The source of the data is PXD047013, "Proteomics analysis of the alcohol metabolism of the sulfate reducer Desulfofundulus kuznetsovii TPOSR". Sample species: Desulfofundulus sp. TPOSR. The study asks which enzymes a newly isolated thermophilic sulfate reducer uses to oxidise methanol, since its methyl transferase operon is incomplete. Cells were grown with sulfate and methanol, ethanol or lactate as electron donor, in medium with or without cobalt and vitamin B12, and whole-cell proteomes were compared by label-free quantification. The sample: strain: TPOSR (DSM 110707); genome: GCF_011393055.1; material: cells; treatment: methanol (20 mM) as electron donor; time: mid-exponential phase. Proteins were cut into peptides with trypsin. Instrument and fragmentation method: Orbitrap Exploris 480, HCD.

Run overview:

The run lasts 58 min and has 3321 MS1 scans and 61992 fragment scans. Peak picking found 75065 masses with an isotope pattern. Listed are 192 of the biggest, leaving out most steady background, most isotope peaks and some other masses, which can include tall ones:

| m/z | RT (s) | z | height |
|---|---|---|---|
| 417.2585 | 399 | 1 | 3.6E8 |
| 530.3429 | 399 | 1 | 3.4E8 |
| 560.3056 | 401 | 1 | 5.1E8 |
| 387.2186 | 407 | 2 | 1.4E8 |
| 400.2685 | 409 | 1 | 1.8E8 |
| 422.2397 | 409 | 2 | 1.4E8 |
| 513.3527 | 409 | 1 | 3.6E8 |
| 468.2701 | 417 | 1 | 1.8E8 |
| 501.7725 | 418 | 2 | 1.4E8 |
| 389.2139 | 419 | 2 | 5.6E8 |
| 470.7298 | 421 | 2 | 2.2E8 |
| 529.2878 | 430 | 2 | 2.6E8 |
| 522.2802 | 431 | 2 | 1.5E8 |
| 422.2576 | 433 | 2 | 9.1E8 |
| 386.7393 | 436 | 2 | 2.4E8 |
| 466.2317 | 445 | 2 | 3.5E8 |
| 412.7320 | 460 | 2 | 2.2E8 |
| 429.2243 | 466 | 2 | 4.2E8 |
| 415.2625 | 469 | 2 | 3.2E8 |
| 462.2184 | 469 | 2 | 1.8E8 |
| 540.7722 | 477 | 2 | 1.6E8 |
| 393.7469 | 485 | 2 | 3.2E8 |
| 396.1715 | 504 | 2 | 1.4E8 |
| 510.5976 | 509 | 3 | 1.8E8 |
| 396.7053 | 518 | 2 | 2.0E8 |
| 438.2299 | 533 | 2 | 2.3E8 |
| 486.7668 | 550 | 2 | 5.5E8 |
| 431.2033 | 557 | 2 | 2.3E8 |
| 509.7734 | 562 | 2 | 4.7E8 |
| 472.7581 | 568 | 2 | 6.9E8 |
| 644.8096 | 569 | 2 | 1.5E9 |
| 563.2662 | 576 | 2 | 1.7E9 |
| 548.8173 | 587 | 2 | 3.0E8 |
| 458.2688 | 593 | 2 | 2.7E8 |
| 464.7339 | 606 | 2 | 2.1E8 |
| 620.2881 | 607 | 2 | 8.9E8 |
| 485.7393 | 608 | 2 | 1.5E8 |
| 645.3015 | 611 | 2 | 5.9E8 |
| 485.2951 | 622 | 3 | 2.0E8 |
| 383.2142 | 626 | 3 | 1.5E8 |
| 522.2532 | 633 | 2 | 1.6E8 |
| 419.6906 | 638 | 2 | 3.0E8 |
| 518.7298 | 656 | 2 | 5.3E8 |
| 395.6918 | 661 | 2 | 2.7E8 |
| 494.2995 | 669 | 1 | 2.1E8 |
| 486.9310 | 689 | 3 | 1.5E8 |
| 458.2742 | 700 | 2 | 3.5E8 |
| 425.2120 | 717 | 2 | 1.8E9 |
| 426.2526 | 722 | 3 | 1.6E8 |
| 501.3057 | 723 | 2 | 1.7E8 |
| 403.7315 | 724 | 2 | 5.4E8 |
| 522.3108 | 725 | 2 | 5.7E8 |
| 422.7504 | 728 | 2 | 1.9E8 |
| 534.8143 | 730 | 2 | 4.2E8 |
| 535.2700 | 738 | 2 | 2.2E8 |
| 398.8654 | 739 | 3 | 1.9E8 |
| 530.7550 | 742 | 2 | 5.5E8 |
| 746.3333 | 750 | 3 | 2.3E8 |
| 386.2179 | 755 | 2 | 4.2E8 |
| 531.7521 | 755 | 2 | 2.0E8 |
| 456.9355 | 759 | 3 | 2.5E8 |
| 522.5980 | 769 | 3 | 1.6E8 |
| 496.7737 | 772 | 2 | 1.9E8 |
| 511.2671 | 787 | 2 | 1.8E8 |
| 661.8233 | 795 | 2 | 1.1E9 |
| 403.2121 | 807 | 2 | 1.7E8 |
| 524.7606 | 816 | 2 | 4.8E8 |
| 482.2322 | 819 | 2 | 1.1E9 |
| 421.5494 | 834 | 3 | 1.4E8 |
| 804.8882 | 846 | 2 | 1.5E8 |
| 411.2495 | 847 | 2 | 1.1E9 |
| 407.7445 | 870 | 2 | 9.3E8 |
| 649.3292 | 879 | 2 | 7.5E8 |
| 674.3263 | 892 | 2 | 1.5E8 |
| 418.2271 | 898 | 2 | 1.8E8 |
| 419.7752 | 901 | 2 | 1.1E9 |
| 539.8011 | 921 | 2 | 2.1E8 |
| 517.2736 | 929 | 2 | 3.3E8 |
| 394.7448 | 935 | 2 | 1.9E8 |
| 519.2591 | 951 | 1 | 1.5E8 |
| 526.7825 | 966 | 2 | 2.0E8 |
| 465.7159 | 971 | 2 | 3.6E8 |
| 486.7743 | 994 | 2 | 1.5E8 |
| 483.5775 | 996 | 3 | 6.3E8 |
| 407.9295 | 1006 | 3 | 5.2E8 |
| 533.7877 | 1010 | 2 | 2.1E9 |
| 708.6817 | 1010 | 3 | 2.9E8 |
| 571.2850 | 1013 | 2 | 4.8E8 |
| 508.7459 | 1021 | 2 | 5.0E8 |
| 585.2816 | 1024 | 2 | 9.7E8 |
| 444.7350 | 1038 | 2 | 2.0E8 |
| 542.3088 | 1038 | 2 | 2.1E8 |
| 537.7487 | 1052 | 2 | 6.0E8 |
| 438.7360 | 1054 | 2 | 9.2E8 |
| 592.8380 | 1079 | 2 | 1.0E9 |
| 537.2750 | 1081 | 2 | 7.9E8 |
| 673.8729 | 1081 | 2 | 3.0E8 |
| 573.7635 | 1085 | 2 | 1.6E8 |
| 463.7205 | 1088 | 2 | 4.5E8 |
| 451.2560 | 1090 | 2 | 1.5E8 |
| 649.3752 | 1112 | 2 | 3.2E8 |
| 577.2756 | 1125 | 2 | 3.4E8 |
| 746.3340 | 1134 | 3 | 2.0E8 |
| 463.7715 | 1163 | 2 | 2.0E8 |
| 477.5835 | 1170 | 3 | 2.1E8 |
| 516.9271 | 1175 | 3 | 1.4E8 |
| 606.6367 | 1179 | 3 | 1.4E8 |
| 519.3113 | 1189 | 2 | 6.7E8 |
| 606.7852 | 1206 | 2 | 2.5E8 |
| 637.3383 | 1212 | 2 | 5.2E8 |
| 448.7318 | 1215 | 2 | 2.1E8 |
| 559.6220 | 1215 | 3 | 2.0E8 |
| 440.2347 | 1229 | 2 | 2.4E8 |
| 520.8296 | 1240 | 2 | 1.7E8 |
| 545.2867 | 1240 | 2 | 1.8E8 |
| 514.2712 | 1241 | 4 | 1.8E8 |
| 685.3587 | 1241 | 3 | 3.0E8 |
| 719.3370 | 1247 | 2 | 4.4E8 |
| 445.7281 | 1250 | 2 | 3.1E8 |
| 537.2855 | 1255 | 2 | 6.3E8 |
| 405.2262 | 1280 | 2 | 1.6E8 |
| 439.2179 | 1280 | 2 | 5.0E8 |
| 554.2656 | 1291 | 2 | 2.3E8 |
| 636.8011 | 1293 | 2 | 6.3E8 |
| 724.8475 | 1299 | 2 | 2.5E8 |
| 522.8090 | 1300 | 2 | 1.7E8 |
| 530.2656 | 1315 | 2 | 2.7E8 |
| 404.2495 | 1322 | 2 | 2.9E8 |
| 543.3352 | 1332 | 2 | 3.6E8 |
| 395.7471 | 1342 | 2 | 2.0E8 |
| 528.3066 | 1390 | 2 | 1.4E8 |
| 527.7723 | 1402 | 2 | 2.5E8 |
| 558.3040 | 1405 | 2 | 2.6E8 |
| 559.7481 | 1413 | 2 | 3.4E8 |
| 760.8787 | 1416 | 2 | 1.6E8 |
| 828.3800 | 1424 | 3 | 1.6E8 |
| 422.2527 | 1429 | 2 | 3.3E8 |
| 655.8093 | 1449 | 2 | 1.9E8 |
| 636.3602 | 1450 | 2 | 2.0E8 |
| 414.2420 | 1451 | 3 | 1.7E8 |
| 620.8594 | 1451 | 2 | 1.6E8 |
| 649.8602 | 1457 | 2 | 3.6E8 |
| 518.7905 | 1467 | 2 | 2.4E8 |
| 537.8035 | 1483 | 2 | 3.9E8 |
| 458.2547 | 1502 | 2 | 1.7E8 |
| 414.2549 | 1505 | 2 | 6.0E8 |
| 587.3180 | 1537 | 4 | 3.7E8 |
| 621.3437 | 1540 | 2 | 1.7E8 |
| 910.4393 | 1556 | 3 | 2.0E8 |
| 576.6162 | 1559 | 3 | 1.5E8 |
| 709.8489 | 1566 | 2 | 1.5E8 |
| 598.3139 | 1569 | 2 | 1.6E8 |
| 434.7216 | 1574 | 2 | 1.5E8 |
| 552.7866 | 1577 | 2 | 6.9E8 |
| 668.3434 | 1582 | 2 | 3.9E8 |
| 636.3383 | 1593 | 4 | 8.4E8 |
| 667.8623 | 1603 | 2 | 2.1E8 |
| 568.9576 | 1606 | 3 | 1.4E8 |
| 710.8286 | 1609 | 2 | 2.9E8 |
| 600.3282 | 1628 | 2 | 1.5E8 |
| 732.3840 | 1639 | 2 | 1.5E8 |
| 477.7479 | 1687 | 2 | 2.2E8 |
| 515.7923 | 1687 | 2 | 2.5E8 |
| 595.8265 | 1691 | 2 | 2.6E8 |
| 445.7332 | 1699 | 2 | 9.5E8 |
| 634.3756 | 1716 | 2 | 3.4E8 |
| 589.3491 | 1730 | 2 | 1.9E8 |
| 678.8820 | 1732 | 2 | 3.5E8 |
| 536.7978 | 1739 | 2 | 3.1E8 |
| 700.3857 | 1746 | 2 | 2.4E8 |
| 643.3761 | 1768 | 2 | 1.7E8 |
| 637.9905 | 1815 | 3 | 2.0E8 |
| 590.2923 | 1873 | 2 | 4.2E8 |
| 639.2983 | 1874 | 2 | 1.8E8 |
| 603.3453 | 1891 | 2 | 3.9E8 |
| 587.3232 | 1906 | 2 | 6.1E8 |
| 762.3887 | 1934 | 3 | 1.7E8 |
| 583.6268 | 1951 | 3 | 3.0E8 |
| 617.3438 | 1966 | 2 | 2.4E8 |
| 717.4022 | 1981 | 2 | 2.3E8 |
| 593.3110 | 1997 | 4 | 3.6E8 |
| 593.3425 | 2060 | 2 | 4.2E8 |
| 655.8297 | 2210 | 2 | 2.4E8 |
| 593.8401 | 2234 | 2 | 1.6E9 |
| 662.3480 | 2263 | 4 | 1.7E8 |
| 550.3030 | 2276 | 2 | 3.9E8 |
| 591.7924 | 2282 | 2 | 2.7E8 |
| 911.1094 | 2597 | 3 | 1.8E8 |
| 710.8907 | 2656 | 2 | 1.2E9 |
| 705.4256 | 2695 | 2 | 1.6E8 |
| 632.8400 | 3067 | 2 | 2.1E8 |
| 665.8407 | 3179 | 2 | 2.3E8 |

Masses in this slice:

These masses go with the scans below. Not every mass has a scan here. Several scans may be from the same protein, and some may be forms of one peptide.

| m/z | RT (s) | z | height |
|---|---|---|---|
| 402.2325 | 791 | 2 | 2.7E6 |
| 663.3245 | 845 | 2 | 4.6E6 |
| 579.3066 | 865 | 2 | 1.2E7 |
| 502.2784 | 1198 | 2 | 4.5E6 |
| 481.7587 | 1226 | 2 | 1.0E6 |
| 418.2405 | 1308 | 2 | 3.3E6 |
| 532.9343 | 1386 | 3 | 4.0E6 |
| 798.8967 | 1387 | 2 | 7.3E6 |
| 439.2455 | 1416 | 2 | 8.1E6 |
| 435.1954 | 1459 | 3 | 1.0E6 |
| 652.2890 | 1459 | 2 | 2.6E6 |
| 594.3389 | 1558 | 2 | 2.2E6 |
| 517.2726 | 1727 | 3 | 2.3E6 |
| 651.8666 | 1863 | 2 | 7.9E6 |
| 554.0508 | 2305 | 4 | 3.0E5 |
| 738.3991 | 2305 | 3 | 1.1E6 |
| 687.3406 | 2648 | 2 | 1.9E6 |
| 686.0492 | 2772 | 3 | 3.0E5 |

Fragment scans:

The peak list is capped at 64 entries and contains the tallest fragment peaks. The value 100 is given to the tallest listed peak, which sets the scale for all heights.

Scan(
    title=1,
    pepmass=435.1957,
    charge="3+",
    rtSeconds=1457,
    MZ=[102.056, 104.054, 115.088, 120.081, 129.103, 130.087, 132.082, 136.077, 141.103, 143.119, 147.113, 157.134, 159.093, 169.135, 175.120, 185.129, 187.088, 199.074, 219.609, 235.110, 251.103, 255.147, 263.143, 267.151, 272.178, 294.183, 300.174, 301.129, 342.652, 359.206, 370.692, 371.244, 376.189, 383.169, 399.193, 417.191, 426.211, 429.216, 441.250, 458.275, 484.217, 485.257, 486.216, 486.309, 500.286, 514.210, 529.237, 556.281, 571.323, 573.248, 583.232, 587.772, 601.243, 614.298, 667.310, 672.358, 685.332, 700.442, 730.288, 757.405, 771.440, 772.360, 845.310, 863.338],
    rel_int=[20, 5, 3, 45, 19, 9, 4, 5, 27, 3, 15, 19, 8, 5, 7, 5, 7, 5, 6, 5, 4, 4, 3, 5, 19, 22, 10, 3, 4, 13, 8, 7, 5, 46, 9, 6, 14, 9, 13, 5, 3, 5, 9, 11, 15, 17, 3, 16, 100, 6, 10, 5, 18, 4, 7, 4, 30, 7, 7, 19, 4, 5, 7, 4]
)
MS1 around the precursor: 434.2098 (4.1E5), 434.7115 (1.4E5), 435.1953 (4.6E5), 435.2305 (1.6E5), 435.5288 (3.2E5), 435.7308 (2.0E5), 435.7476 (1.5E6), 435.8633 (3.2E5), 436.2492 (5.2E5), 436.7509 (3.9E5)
Peak identities:
b3-H2O: 383.169
imm F: 120.081
y5: 685.332
y2: 294.183
a1: 102.056
y1-H2O: 129.103
b5-H2O: 601.243
b4-H2O: 514.210
y4: 556.281
y1: 147.113
y3: 441.250
y1-NH3: 130.087
b7-H2O: 845.310
y5-H2O: 667.310
b6-H2O: 730.288
y9^2: 587.772
y6: 772.360
imm M: 104.054
b7: 863.338
b5-H2O^2: 301.129
Putative IDs:
1. EDRMSEDFFK	0.99
From: protein acetyllysine N-acetyltransferase (SAMN02745219_02950, A0A1M6KR03, Desulfofundulus thermosubterraneus)

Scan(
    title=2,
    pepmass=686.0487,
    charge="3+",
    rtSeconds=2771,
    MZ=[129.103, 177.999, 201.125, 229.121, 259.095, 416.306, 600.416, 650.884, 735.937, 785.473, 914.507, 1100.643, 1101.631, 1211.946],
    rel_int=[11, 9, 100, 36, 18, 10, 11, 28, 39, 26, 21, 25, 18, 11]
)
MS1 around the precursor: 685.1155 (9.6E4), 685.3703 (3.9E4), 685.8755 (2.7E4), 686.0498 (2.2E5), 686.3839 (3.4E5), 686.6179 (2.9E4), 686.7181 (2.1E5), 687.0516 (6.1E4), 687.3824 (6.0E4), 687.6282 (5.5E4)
Peak identities:
a2: 201.125
y13^2: 735.937
b2: 229.121
y11^2: 650.884
y14^2: 785.473
y9: 1100.643
EE internal: 259.095
y1-H2O: 129.103
y3: 416.306
Putative IDs:
1. DLEEVGLTVEELEAIRLK	0.90
From: UPF0251 protein SAMN02745219_01049 (SAMN02745219_01049, A0A1M6DY21, Desulfofundulus thermosubterraneus)

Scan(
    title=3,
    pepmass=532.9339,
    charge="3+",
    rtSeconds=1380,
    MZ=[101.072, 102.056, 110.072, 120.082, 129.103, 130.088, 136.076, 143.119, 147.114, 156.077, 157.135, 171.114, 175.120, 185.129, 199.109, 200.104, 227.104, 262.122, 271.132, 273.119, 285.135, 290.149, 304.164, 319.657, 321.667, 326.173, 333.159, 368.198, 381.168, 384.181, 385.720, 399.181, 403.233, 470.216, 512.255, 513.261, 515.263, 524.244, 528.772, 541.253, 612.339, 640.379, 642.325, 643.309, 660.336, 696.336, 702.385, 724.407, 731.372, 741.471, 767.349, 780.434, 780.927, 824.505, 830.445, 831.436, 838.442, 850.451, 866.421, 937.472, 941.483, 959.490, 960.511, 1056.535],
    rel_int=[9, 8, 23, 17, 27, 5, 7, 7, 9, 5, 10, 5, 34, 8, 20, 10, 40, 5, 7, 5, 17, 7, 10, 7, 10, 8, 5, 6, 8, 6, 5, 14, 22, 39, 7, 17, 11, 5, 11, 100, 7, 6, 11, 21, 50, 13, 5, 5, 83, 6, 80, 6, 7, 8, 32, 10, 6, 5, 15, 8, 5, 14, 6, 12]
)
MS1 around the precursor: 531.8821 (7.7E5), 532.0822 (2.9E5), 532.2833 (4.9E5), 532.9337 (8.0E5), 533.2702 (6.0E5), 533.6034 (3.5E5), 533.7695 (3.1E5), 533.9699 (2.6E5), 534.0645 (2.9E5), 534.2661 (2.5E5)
Peak identities:
b5: 541.253
y6: 731.372
b7: 767.349
y5: 660.336
PE internal: 227.104
b4: 470.216
y1: 175.120
y7: 830.445
imm H: 110.072
y3: 403.233
y5-NH3: 643.309
PE-CO internal: 199.109
a5: 513.261
imm F: 120.082
b2: 285.135
b8: 866.421
b3: 399.181
y8: 959.490
y9: 1056.535
y9^2: 528.772
y5-H2O: 642.325
AQ internal: 200.104
y5-H2O^2: 321.667
imm Q: 101.072
PEV internal: 326.173
imm E: 102.056
b9: 937.472
b3-H2O: 381.168
VA-CO internal: 143.119
y2: 290.149
b6^2: 319.657
b5^2: 271.132
b7^2: 384.181
VA internal: 171.114
FNA internal: 333.159
y8-H2O: 941.483
b5-H2O^2: 262.122
y2-NH3: 273.119
Putative IDs:
1. HFNAAPEVAQELDR	0.99
From: Small ribosomal subunit protein bS6 (rpsF, A0A1M6D3X8, Desulfofundulus thermosubterraneus)

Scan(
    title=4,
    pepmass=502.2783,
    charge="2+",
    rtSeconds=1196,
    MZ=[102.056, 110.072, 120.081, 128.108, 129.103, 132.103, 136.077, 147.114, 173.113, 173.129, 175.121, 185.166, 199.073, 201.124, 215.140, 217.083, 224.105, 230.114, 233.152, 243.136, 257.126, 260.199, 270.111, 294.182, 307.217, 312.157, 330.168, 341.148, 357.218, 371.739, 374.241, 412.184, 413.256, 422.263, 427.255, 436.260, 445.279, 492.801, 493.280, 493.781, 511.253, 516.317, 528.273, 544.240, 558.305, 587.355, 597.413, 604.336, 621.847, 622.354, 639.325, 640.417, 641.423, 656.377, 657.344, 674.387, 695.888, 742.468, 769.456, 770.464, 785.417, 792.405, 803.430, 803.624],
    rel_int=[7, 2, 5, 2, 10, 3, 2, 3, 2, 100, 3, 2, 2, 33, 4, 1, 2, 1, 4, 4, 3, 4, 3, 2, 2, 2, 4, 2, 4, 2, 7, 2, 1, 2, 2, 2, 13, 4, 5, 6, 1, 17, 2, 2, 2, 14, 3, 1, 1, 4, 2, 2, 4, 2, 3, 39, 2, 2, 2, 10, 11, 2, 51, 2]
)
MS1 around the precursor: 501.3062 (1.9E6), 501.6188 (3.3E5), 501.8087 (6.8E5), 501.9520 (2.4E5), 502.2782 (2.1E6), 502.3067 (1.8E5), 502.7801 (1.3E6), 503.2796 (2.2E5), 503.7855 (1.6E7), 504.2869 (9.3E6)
Peak identities:
a2: 173.129
y8: 803.430
y7: 674.387
b2: 201.124
y5: 516.317
y6: 587.355
y4: 445.279
y8-H2O: 785.417
y1-H2O: 129.103
y3: 374.241
imm E: 102.056
y2: 260.199
b3: 330.168
y3-NH3: 357.218
LE-CO internal: 215.140
LE internal: 243.136
y1: 147.114
AAN internal: 257.126
ES-H2O internal: 199.073
b3-H2O: 312.157
y6^2: 294.182
y7-H2O: 656.377
ES internal: 217.083
SAA internal: 230.114
Putative IDs:
1. SLESAAANLK	0.99
From: DUF1657 domain-containing protein (SAMN02745219_02515, A0A1M6J5K1, Desulfofundulus thermosubterraneus)

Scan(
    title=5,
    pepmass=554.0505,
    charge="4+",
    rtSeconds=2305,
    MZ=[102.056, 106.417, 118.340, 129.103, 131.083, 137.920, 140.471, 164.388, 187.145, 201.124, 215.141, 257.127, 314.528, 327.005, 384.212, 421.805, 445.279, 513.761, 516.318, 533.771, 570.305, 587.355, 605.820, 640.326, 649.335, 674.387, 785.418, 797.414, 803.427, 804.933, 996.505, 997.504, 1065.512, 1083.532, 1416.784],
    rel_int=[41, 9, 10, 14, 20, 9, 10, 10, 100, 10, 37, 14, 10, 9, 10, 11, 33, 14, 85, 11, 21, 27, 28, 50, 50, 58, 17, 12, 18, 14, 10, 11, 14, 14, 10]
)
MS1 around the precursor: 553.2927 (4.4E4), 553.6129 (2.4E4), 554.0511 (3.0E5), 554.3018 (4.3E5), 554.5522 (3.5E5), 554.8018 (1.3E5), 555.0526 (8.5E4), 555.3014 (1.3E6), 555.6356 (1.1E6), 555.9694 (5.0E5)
Against scan 4, this peptide measures about 1209.63 Da heavier. Recurring here: scan 4's y4, y5, y6, y7 and y8.
Peak identities:
a2: 187.145
y5: 516.318
y7: 674.387
b12^2: 649.335
b12-H2O^2: 640.326
imm E: 102.056
b2: 215.141
y4: 445.279
b11^2: 605.820
y6: 587.355
b10^2: 570.305
y8: 803.427
y8-H2O: 785.418
y1-H2O: 129.103
AAN internal: 257.127
b9^2: 513.761
SL internal: 201.124
y14: 1416.784
Putative IDs:
1. TIGEKMHQTLASLESAAANLK	0.99
From: DUF1657 domain-containing protein (SAMN02745219_02515, A0A1M6J5K1, Desulfofundulus thermosubterraneus)

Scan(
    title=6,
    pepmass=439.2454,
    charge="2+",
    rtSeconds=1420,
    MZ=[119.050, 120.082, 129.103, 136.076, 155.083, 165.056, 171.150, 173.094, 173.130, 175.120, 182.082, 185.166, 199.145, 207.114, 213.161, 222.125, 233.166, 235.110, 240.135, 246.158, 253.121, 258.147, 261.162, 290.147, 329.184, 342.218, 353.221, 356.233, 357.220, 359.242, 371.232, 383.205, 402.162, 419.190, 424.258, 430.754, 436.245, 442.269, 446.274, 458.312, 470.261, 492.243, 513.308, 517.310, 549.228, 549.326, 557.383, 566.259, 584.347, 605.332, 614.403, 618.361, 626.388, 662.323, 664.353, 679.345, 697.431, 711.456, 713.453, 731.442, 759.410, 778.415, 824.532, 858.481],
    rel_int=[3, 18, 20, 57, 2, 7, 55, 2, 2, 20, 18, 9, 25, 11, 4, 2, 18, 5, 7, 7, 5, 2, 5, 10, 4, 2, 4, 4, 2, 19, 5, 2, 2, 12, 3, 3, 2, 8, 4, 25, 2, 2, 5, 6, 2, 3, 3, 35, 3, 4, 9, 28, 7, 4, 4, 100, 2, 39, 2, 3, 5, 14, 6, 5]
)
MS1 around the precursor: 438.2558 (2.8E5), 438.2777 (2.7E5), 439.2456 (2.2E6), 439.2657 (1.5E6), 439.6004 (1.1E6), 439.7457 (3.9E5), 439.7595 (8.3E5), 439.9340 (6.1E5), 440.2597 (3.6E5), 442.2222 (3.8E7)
Peak identities:
y5: 679.345
a2: 171.150
y4: 566.259
b2: 199.145
y1: 175.120
LF-CO internal: 233.166
imm F: 120.082
y6: 778.415
y3: 419.190
y2: 290.147
VL-CO internal: 185.166
LF internal: 261.162
VL internal: 213.161
y5-NH3: 662.323
y3-NH3: 402.162
y4-NH3: 549.228
Putative IDs:
1. VVLFEDR	0.99
From: protein acetyllysine N-acetyltransferase (SAMN02745219_02950, A0A1M6KR03, Desulfofundulus thermosubterraneus)

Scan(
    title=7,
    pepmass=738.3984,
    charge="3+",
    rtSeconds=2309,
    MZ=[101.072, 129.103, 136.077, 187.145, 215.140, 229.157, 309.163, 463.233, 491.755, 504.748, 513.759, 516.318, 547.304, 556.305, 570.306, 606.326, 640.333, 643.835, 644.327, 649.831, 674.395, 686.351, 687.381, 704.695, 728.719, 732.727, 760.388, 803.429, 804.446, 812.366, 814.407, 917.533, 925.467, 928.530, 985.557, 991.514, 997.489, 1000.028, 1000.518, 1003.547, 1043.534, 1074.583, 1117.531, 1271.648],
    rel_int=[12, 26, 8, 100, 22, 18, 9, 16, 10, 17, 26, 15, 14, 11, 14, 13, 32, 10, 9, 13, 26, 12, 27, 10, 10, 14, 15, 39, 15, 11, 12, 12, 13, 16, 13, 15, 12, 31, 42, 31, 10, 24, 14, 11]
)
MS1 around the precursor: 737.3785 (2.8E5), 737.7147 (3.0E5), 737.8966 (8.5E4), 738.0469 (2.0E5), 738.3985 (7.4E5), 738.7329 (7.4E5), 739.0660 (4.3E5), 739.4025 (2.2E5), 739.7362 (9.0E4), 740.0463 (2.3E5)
Same neutral mass as scan 5, in a different charge state and at about the same time. The peaks in common include that scan's b2, b9^2, b10^2, y5, y7 and y8.
Peak identities:
a2: 187.145
y8: 803.429
b12-H2O^2: 640.333
y19^2: 1000.028
y10: 1003.547
y7: 674.395
y1-H2O: 129.103
b9^2: 513.759
y11: 1074.583
b2: 215.140
b9-H2O^2: 504.748
b8^2: 463.233
y5: 516.318
y19-NH3^2: 991.514
precursor-NH3^3: 732.727
b10^2: 570.306
y10-H2O: 985.557
b8: 925.467
imm Q: 101.072
Putative IDs:
1. TIGEKMHQTLASLESAAANLK	0.90
From: DUF1657 domain-containing protein (SAMN02745219_02515, A0A1M6J5K1, Desulfofundulus thermosubterraneus)

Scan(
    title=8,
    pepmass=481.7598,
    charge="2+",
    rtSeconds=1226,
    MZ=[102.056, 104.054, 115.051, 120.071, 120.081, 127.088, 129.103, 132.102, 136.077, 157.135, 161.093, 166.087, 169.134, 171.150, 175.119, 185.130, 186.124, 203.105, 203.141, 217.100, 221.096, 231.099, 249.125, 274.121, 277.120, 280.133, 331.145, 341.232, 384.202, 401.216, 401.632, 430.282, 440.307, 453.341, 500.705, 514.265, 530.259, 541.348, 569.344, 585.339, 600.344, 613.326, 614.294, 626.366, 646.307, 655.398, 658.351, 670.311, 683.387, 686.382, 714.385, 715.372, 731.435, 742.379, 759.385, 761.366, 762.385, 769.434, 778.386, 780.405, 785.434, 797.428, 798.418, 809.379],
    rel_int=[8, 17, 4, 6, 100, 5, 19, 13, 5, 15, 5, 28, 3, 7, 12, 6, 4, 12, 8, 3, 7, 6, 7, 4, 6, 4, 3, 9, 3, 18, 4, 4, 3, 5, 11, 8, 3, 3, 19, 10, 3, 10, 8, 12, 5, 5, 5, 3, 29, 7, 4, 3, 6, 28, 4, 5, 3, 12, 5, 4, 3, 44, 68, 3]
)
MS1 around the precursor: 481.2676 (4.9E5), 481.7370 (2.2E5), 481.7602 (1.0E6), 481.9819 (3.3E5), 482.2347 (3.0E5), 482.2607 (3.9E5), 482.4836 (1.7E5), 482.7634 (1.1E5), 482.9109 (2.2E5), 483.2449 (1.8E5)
Peak identities:
imm F: 120.081
b8: 797.428
b7: 683.387
y1: 166.087
b5: 569.344
a2: 157.135
b6: 626.366
a8: 769.434
b3: 341.232
imm E: 102.056
b2: 185.130
y7-NH3: 761.366
y7: 778.386
y2: 280.133
b8-NH3: 780.405
GG internal: 115.051
a5: 541.348
Putative IDs:
1. AIRVEGGNF	0.99
From: UPF0251 protein SAMN02745219_01049 (SAMN02745219_01049, A0A1M6DY21, Desulfofundulus thermosubterraneus)

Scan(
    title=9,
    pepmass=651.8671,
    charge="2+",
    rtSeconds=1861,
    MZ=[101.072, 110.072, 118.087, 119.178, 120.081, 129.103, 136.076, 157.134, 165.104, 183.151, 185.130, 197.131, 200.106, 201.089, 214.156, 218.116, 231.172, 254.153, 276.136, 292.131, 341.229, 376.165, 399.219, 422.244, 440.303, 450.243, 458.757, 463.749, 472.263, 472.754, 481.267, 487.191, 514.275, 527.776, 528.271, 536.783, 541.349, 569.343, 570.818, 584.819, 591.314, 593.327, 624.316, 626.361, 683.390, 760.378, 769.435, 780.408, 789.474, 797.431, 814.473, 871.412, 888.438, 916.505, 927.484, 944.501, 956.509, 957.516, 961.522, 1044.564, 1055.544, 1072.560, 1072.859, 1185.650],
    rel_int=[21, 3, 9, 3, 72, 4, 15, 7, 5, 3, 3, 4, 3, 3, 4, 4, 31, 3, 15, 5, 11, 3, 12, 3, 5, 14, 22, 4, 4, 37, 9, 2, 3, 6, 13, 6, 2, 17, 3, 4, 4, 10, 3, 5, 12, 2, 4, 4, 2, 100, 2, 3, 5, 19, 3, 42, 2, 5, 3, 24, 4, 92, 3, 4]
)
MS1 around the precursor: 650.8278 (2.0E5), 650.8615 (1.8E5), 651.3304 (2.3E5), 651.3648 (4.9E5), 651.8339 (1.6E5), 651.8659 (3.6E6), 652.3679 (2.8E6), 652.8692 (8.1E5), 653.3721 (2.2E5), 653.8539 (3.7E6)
Relative to scan 8, this peptide measures about 340.21 Da heavier. Recurring here: scan 8's b2, b3, b5, b6, b7 and b8.
Peak identities:
b8: 797.431
b10: 1072.560
imm F: 120.081
b9: 944.501
b9^2: 472.754
y2: 231.172
a10: 1044.564
imm Q: 101.072
a9: 916.505
b5: 569.343
FQ internal: 276.136
b10-NH3^2: 528.271
b7: 683.390
b8^2: 399.219
b3: 341.229
b11^2: 593.327
y1: 118.087
a2: 157.134
b10^2: 536.783
b10-H2O^2: 527.776
b6: 626.361
b4: 440.303
b9-H2O^2: 463.749
b11: 1185.650
b8-NH3: 780.408
a8: 769.435
b2: 185.130
GGNF internal: 376.165
a5: 541.349
Putative IDs:
1. AIRVEGGNFQLV	0.99
From: UPF0251 protein SAMN02745219_01049 (SAMN02745219_01049, A0A1M6DY21, Desulfofundulus thermosubterraneus)

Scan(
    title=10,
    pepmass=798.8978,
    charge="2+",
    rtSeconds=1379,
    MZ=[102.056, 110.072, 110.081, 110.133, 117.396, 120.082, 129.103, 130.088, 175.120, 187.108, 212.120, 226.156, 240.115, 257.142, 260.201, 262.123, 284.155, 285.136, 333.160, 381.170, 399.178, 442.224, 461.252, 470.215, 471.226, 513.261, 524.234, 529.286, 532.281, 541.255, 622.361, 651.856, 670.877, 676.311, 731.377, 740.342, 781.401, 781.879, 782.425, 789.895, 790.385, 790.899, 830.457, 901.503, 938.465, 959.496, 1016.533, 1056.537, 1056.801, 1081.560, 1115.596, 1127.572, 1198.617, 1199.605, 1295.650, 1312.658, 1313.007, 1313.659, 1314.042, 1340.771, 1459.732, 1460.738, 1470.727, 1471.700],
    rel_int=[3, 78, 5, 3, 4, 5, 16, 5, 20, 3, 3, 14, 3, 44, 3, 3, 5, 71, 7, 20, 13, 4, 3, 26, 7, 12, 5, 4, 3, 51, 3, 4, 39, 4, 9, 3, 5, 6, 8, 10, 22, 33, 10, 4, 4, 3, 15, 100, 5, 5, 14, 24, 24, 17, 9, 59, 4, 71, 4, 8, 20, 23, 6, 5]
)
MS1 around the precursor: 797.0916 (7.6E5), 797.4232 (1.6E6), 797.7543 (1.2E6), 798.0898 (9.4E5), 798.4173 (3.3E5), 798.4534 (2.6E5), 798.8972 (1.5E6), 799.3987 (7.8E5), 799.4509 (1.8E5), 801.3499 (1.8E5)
The same neutral mass as scan 3, at another charge and at about the same time. Shared peaks include that scan's b3, b4, b5, y1, y6, y7, y8 and y9.
Peak identities:
y9: 1056.537
imm H: 110.072
b2: 285.136
y12 isotope: 1313.659
y12: 1312.658
b5: 541.255
a2: 257.142
b4: 470.215
y11: 1198.617
y10: 1127.572
y13 isotope: 1460.738
precursor-NH3^2: 790.385
b3-H2O: 381.170
y1: 175.120
y13: 1459.732
b3: 399.178
a5: 513.261
precursor-H2O^2: 789.895
y7: 830.457
y6: 731.377
y12-NH3: 1295.650
FNA internal: 333.160
b5-NH3: 524.234
imm F: 120.082
a4: 442.224
y8: 959.496
y4: 532.281
imm E: 102.056
Putative IDs:
1. HFNAAPEVAQELDR	0.99
From: Small ribosomal subunit protein bS6 (rpsF, A0A1M6D3X8, Desulfofundulus thermosubterraneus)

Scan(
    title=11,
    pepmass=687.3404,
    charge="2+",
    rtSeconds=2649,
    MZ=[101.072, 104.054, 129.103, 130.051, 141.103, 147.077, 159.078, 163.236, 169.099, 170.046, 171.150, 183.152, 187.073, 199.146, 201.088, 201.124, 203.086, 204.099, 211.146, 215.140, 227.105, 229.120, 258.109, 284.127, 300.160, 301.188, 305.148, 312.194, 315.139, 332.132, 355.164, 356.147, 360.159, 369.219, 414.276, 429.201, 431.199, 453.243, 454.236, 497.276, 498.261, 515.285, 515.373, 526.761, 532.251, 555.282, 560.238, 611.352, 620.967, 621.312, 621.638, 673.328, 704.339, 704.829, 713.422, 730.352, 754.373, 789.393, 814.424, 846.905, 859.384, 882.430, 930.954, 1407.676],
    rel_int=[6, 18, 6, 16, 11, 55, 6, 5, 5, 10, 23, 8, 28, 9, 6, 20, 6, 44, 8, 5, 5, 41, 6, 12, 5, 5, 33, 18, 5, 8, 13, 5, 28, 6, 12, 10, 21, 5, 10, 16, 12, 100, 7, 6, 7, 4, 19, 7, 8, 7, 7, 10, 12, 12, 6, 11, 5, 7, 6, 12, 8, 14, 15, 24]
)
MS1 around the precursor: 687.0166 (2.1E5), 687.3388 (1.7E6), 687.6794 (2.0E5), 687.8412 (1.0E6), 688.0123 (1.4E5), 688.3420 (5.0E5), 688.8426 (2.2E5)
Peak identities:
y5: 515.285
y1: 147.077
y2: 204.099
b2: 229.120
y3: 305.148
b3: 360.159
y2-NH3: 187.073
b4: 431.199
a2: 201.124
b5: 560.238
PLT internal: 312.194
imm M: 104.054
y1-NH3: 130.051
y5-H2O: 497.276
y5-NH3: 498.261
GEP internal: 284.127
b7: 730.352
b6: 673.328
ELGE internal: 429.201
MAE internal: 332.132
PL internal: 211.146
PL-CO internal: 183.152
b8: 859.384
imm Q: 101.072
MA internal: 203.086
TG internal: 159.078
AE internal: 201.088
y8: 814.424
LT internal: 215.140
EP internal: 227.105
Putative IDs:
1. DLMAELGEPLTGQ	0.99
From: protein acetyllysine N-acetyltransferase (SAMN02745219_02950, A0A1M6KR03, Desulfofundulus thermosubterraneus)

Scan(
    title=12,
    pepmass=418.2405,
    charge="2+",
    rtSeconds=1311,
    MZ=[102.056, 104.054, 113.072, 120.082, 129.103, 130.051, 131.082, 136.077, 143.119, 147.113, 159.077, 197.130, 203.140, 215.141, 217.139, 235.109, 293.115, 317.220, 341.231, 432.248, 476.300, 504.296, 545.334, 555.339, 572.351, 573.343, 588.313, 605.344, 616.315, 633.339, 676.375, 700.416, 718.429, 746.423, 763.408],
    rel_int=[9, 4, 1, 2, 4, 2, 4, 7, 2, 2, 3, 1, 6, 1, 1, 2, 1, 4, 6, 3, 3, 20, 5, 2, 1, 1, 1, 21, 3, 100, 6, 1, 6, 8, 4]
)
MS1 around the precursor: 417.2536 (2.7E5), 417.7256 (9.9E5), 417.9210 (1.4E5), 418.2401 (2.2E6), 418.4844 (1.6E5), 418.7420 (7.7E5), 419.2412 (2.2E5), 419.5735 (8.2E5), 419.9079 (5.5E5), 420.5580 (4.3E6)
Peak identities:
b5: 633.339
a5: 605.344
b4: 504.296
imm E: 102.056
b6: 746.423
imm Y: 136.077
a6: 718.429
b3: 341.231
y2: 203.140
a4: 476.300
b5-NH3: 616.315
AY internal: 235.109
YE internal: 293.115
Putative IDs:
1. RLAYEIA	0.90
From: Small ribosomal subunit protein bS6 (rpsF, A0A1M6D3X8, Desulfofundulus thermosubterraneus)

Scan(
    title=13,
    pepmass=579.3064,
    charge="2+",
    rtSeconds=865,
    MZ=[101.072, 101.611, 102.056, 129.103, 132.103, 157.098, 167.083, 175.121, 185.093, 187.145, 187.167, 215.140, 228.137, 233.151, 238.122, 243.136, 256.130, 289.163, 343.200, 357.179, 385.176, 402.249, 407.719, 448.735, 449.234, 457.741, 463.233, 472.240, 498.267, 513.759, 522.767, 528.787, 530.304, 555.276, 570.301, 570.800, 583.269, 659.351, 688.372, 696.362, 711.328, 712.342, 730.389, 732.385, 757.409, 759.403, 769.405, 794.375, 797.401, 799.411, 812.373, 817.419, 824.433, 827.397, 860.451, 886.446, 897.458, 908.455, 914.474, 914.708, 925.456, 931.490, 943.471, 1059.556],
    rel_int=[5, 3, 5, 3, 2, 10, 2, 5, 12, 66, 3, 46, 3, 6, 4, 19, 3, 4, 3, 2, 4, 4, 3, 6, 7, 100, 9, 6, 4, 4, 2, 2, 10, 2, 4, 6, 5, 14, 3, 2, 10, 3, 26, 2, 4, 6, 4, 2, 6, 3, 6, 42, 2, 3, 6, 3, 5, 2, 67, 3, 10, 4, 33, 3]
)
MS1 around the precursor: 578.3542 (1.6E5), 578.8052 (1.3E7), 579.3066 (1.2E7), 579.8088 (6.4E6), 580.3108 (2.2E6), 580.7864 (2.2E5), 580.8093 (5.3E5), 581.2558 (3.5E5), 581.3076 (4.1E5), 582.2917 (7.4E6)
Against scan 7, the neutral mass is about 1055.58 Da lighter. Shared peaks include that scan's b2, b8, b8^2 and b9^2. Shifted by that mass, divided by the ion's charge: that scan's y19^2 to 472.240 (y8^2 here).
Peak identities:
a2: 187.145
b2: 215.140
y8: 943.471
b8: 925.456
b8^2: 463.233
precursor-NH3^2: 570.800
y8^2: 472.240
y2: 233.151
b7: 797.401
imm Q: 101.072
imm E: 102.056
y6: 757.409
precursor-H2O^2: 570.301
y4: 498.267
b9^2: 513.759
a7: 769.405
y7: 886.446
y3-H2O: 343.200
y1: 132.103
y9^2: 528.787
Putative IDs:
1. TIGEKMHQTL	0.99
From: DUF1657 domain-containing protein (SAMN02745219_02515, A0A1M6J5K1, Desulfofundulus thermosubterraneus)

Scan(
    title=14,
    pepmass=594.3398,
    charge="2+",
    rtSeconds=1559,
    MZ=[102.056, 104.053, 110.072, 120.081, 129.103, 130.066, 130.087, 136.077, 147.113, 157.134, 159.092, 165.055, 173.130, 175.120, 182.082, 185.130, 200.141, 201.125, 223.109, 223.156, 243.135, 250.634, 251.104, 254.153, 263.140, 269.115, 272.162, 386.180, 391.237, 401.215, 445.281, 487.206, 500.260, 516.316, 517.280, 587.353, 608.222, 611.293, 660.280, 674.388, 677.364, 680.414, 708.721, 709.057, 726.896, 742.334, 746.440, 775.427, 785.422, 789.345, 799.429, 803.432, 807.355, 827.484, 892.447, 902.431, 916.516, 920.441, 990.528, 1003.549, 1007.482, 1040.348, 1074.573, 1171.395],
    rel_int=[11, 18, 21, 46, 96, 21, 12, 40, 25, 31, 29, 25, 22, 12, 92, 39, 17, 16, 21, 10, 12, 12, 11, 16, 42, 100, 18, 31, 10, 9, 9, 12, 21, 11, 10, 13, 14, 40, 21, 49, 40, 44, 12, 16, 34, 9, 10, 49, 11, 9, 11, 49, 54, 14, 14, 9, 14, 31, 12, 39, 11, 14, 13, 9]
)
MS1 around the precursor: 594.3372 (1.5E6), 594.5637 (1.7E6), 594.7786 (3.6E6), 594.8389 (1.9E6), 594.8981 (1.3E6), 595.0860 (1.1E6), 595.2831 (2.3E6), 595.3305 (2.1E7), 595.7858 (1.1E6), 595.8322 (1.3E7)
Compared with scan 4, this peptide measures about 184.12 Da heavier. Recurring here: scan 4's y1, y4, y5, y6, y7 and y8.
Peak identities:
y1-H2O: 129.103
y8: 803.432
y7: 674.388
y10: 1003.549
b2: 185.130
a2: 157.134
y1: 147.113
b3: 272.162
b3-H2O: 254.153
y9: 916.516
y11: 1074.573
y6: 587.353
y1-NH3: 130.087
y5: 516.316
imm E: 102.056
y8-H2O: 785.422
y4: 445.281
Putative IDs:
1. LASLESAAANLK	0.99
From: DUF1657 domain-containing protein (SAMN02745219_02515, A0A1M6J5K1, Desulfofundulus thermosubterraneus)

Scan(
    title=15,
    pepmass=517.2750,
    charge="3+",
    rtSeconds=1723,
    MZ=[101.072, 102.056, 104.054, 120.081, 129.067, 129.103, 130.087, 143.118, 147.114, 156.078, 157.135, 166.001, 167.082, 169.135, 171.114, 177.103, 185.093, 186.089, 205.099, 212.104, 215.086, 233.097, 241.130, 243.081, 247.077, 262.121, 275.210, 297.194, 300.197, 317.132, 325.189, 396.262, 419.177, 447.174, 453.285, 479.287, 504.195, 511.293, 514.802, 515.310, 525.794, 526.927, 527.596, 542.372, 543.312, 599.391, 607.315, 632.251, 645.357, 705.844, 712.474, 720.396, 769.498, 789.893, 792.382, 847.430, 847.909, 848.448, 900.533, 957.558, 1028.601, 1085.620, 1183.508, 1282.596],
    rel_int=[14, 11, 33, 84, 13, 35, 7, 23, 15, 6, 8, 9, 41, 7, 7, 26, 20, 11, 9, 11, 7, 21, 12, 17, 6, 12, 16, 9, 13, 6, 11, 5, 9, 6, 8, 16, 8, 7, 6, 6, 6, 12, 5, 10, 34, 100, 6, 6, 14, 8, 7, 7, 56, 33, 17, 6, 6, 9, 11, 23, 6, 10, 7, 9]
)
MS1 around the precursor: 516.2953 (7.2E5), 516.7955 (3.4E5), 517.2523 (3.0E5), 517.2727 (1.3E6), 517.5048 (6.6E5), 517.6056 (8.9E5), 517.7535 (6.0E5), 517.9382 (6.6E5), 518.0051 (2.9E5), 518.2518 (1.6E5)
Peak identities:
y5: 599.391
imm F: 120.081
y7: 769.498
y1-H2O: 129.103
y11^2: 543.312
imm M: 104.054
GF-CO internal: 177.103
y9: 957.558
GL-CO internal: 143.118
a2: 233.097
b2-H2O: 243.081
y2: 275.210
y9^2: 479.287
y1: 147.114
y13^2: 645.357
GA-CO internal: 101.072
GA internal: 129.067
y5^2: 300.197
GFG internal: 262.121
LPN internal: 325.189
GAG internal: 186.089
PN internal: 212.104
a1: 102.056
y8: 900.533
y11: 1085.620
GF internal: 205.099
b5-H2O: 504.195
PNIK internal: 453.285
GL internal: 171.114
y6: 712.474
y1-NH3: 130.087
y10^2: 514.802
b4-H2O: 447.174
y10: 1028.601
b7-H2O: 632.251
GAGM internal: 317.132
Putative IDs:
1. EMGFGAGMGLPNIKK	0.90
From: Anti-sigma regulatory factor (GFC01_09830, A0A6N7IR67, Desulfofundulus thermobenzoicus)

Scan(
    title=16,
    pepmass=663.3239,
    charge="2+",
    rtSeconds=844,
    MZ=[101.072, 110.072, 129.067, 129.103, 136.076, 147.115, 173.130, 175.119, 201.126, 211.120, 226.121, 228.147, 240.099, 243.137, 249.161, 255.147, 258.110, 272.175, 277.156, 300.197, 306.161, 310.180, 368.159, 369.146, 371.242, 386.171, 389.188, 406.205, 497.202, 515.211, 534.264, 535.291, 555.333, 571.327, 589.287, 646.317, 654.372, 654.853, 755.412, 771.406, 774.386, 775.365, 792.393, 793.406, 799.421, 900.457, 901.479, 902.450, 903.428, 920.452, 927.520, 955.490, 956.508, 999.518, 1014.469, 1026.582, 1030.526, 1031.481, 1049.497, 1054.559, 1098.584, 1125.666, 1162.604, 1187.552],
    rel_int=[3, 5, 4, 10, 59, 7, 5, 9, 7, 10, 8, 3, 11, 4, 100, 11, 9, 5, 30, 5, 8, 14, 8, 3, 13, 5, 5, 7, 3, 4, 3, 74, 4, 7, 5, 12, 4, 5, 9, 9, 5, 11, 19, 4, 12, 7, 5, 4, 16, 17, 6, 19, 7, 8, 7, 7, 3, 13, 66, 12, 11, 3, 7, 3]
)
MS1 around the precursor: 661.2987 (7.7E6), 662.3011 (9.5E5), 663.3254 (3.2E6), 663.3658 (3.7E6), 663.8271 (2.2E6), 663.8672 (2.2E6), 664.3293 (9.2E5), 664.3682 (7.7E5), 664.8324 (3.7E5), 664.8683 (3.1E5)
Peak identities:
a2: 249.161
y4: 535.291
y8: 1049.497
imm Y: 136.076
b2: 277.156
y6: 792.393
y7: 920.452
y7-NH3: 903.428
y2: 310.180
y8-H2O: 1031.481
y5-H2O: 646.317
y6-NH3: 775.365
EQ-H2O internal: 240.099
y1-H2O: 129.103
EQ internal: 258.110
EQQ-H2O internal: 368.159
PQ internal: 226.121
b3: 406.205
y1: 147.115
y6-H2O: 774.386
EQQ internal: 386.171
PQY internal: 389.188
y7-H2O: 902.450
EQQE internal: 515.211
IE internal: 243.137
imm Q: 101.072
b4: 534.264
Putative IDs:
1. YIEQQEPQYK	0.99
From: DUF1657 domain-containing protein (SAMN02745219_02515, A0A1M6J5K1, Desulfofundulus thermosubterraneus)

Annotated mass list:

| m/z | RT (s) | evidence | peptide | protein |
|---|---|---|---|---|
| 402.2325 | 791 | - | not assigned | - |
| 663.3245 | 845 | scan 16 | YIEQQEPQYK | DUF1657 domain-containing protein (A0A1M6J5K1) |
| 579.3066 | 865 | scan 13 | TIGEKMHQTL | DUF1657 domain-containing protein (A0A1M6J5K1) |
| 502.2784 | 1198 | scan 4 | SLESAAANLK | DUF1657 domain-containing protein (A0A1M6J5K1) |
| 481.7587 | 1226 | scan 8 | AIRVEGGNF | UPF0251 protein SAMN02745219_01049 (A0A1M6DY21) |
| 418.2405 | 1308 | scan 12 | RLAYEIA | rpsF |
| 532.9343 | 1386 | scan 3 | HFNAAPEVAQELDR | rpsF |
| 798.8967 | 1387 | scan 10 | HFNAAPEVAQELDR | rpsF |
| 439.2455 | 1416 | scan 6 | VVLFEDR | protein acetyllysine N-acetyltransferase (A0A1M6KR03) |
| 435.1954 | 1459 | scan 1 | EDRMSEDFFK | protein acetyllysine N-acetyltransferase (A0A1M6KR03) |
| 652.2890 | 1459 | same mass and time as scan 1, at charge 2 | EDRMSEDFFK | protein acetyllysine N-acetyltransferase (A0A1M6KR03) |
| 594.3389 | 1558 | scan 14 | LASLESAAANLK | DUF1657 domain-containing protein (A0A1M6J5K1) |
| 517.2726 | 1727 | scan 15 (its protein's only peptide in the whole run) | EMGFGAGMGLPNIKK | Anti-sigma regulatory factor (A0A6N7IR67) (rests on one peptide) |
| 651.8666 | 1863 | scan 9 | AIRVEGGNFQLV | UPF0251 protein SAMN02745219_01049 (A0A1M6DY21) |
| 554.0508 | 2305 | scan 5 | TIGEKMHQTLASLESAAANLK | DUF1657 domain-containing protein (A0A1M6J5K1) |
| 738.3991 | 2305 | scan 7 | TIGEKMHQTLASLESAAANLK | DUF1657 domain-containing protein (A0A1M6J5K1) |
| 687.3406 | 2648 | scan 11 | DLMAELGEPLTGQ | protein acetyllysine N-acetyltransferase (A0A1M6KR03) |
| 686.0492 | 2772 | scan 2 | DLEEVGLTVEELEAIRLK | UPF0251 protein SAMN02745219_01049 (A0A1M6DY21) |

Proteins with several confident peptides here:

- Scans 1, 6 and 11: 3 peptides of protein acetyllysine N-acetyltransferase (SAMN02745219_02950, A0A1M6KR03, Desulfofundulus thermosubterraneus). These scans cover residues 123-136 and 197-209 of its 209 residues.
- Scans 2, 8 and 9: 3 peptides of UPF0251 protein SAMN02745219_01049 (SAMN02745219_01049, A0A1M6DY21, Desulfofundulus thermosubterraneus). These scans cover residues 28-45 and 86-97 of its 161 residues.
- Scans 3, 10 and 12: 2 peptides of Small ribosomal subunit protein bS6 (rpsF, A0A1M6D3X8, Desulfofundulus thermosubterraneus). These scans cover residues 47-53 and 64-77 of its 95 residues.
- Scans 4, 5, 7, 13, 14 and 16: 5 peptides of DUF1657 domain-containing protein (SAMN02745219_02515, A0A1M6J5K1, Desulfofundulus thermosubterraneus). These scans cover residues 2-22 and 57-66 of its 75 residues.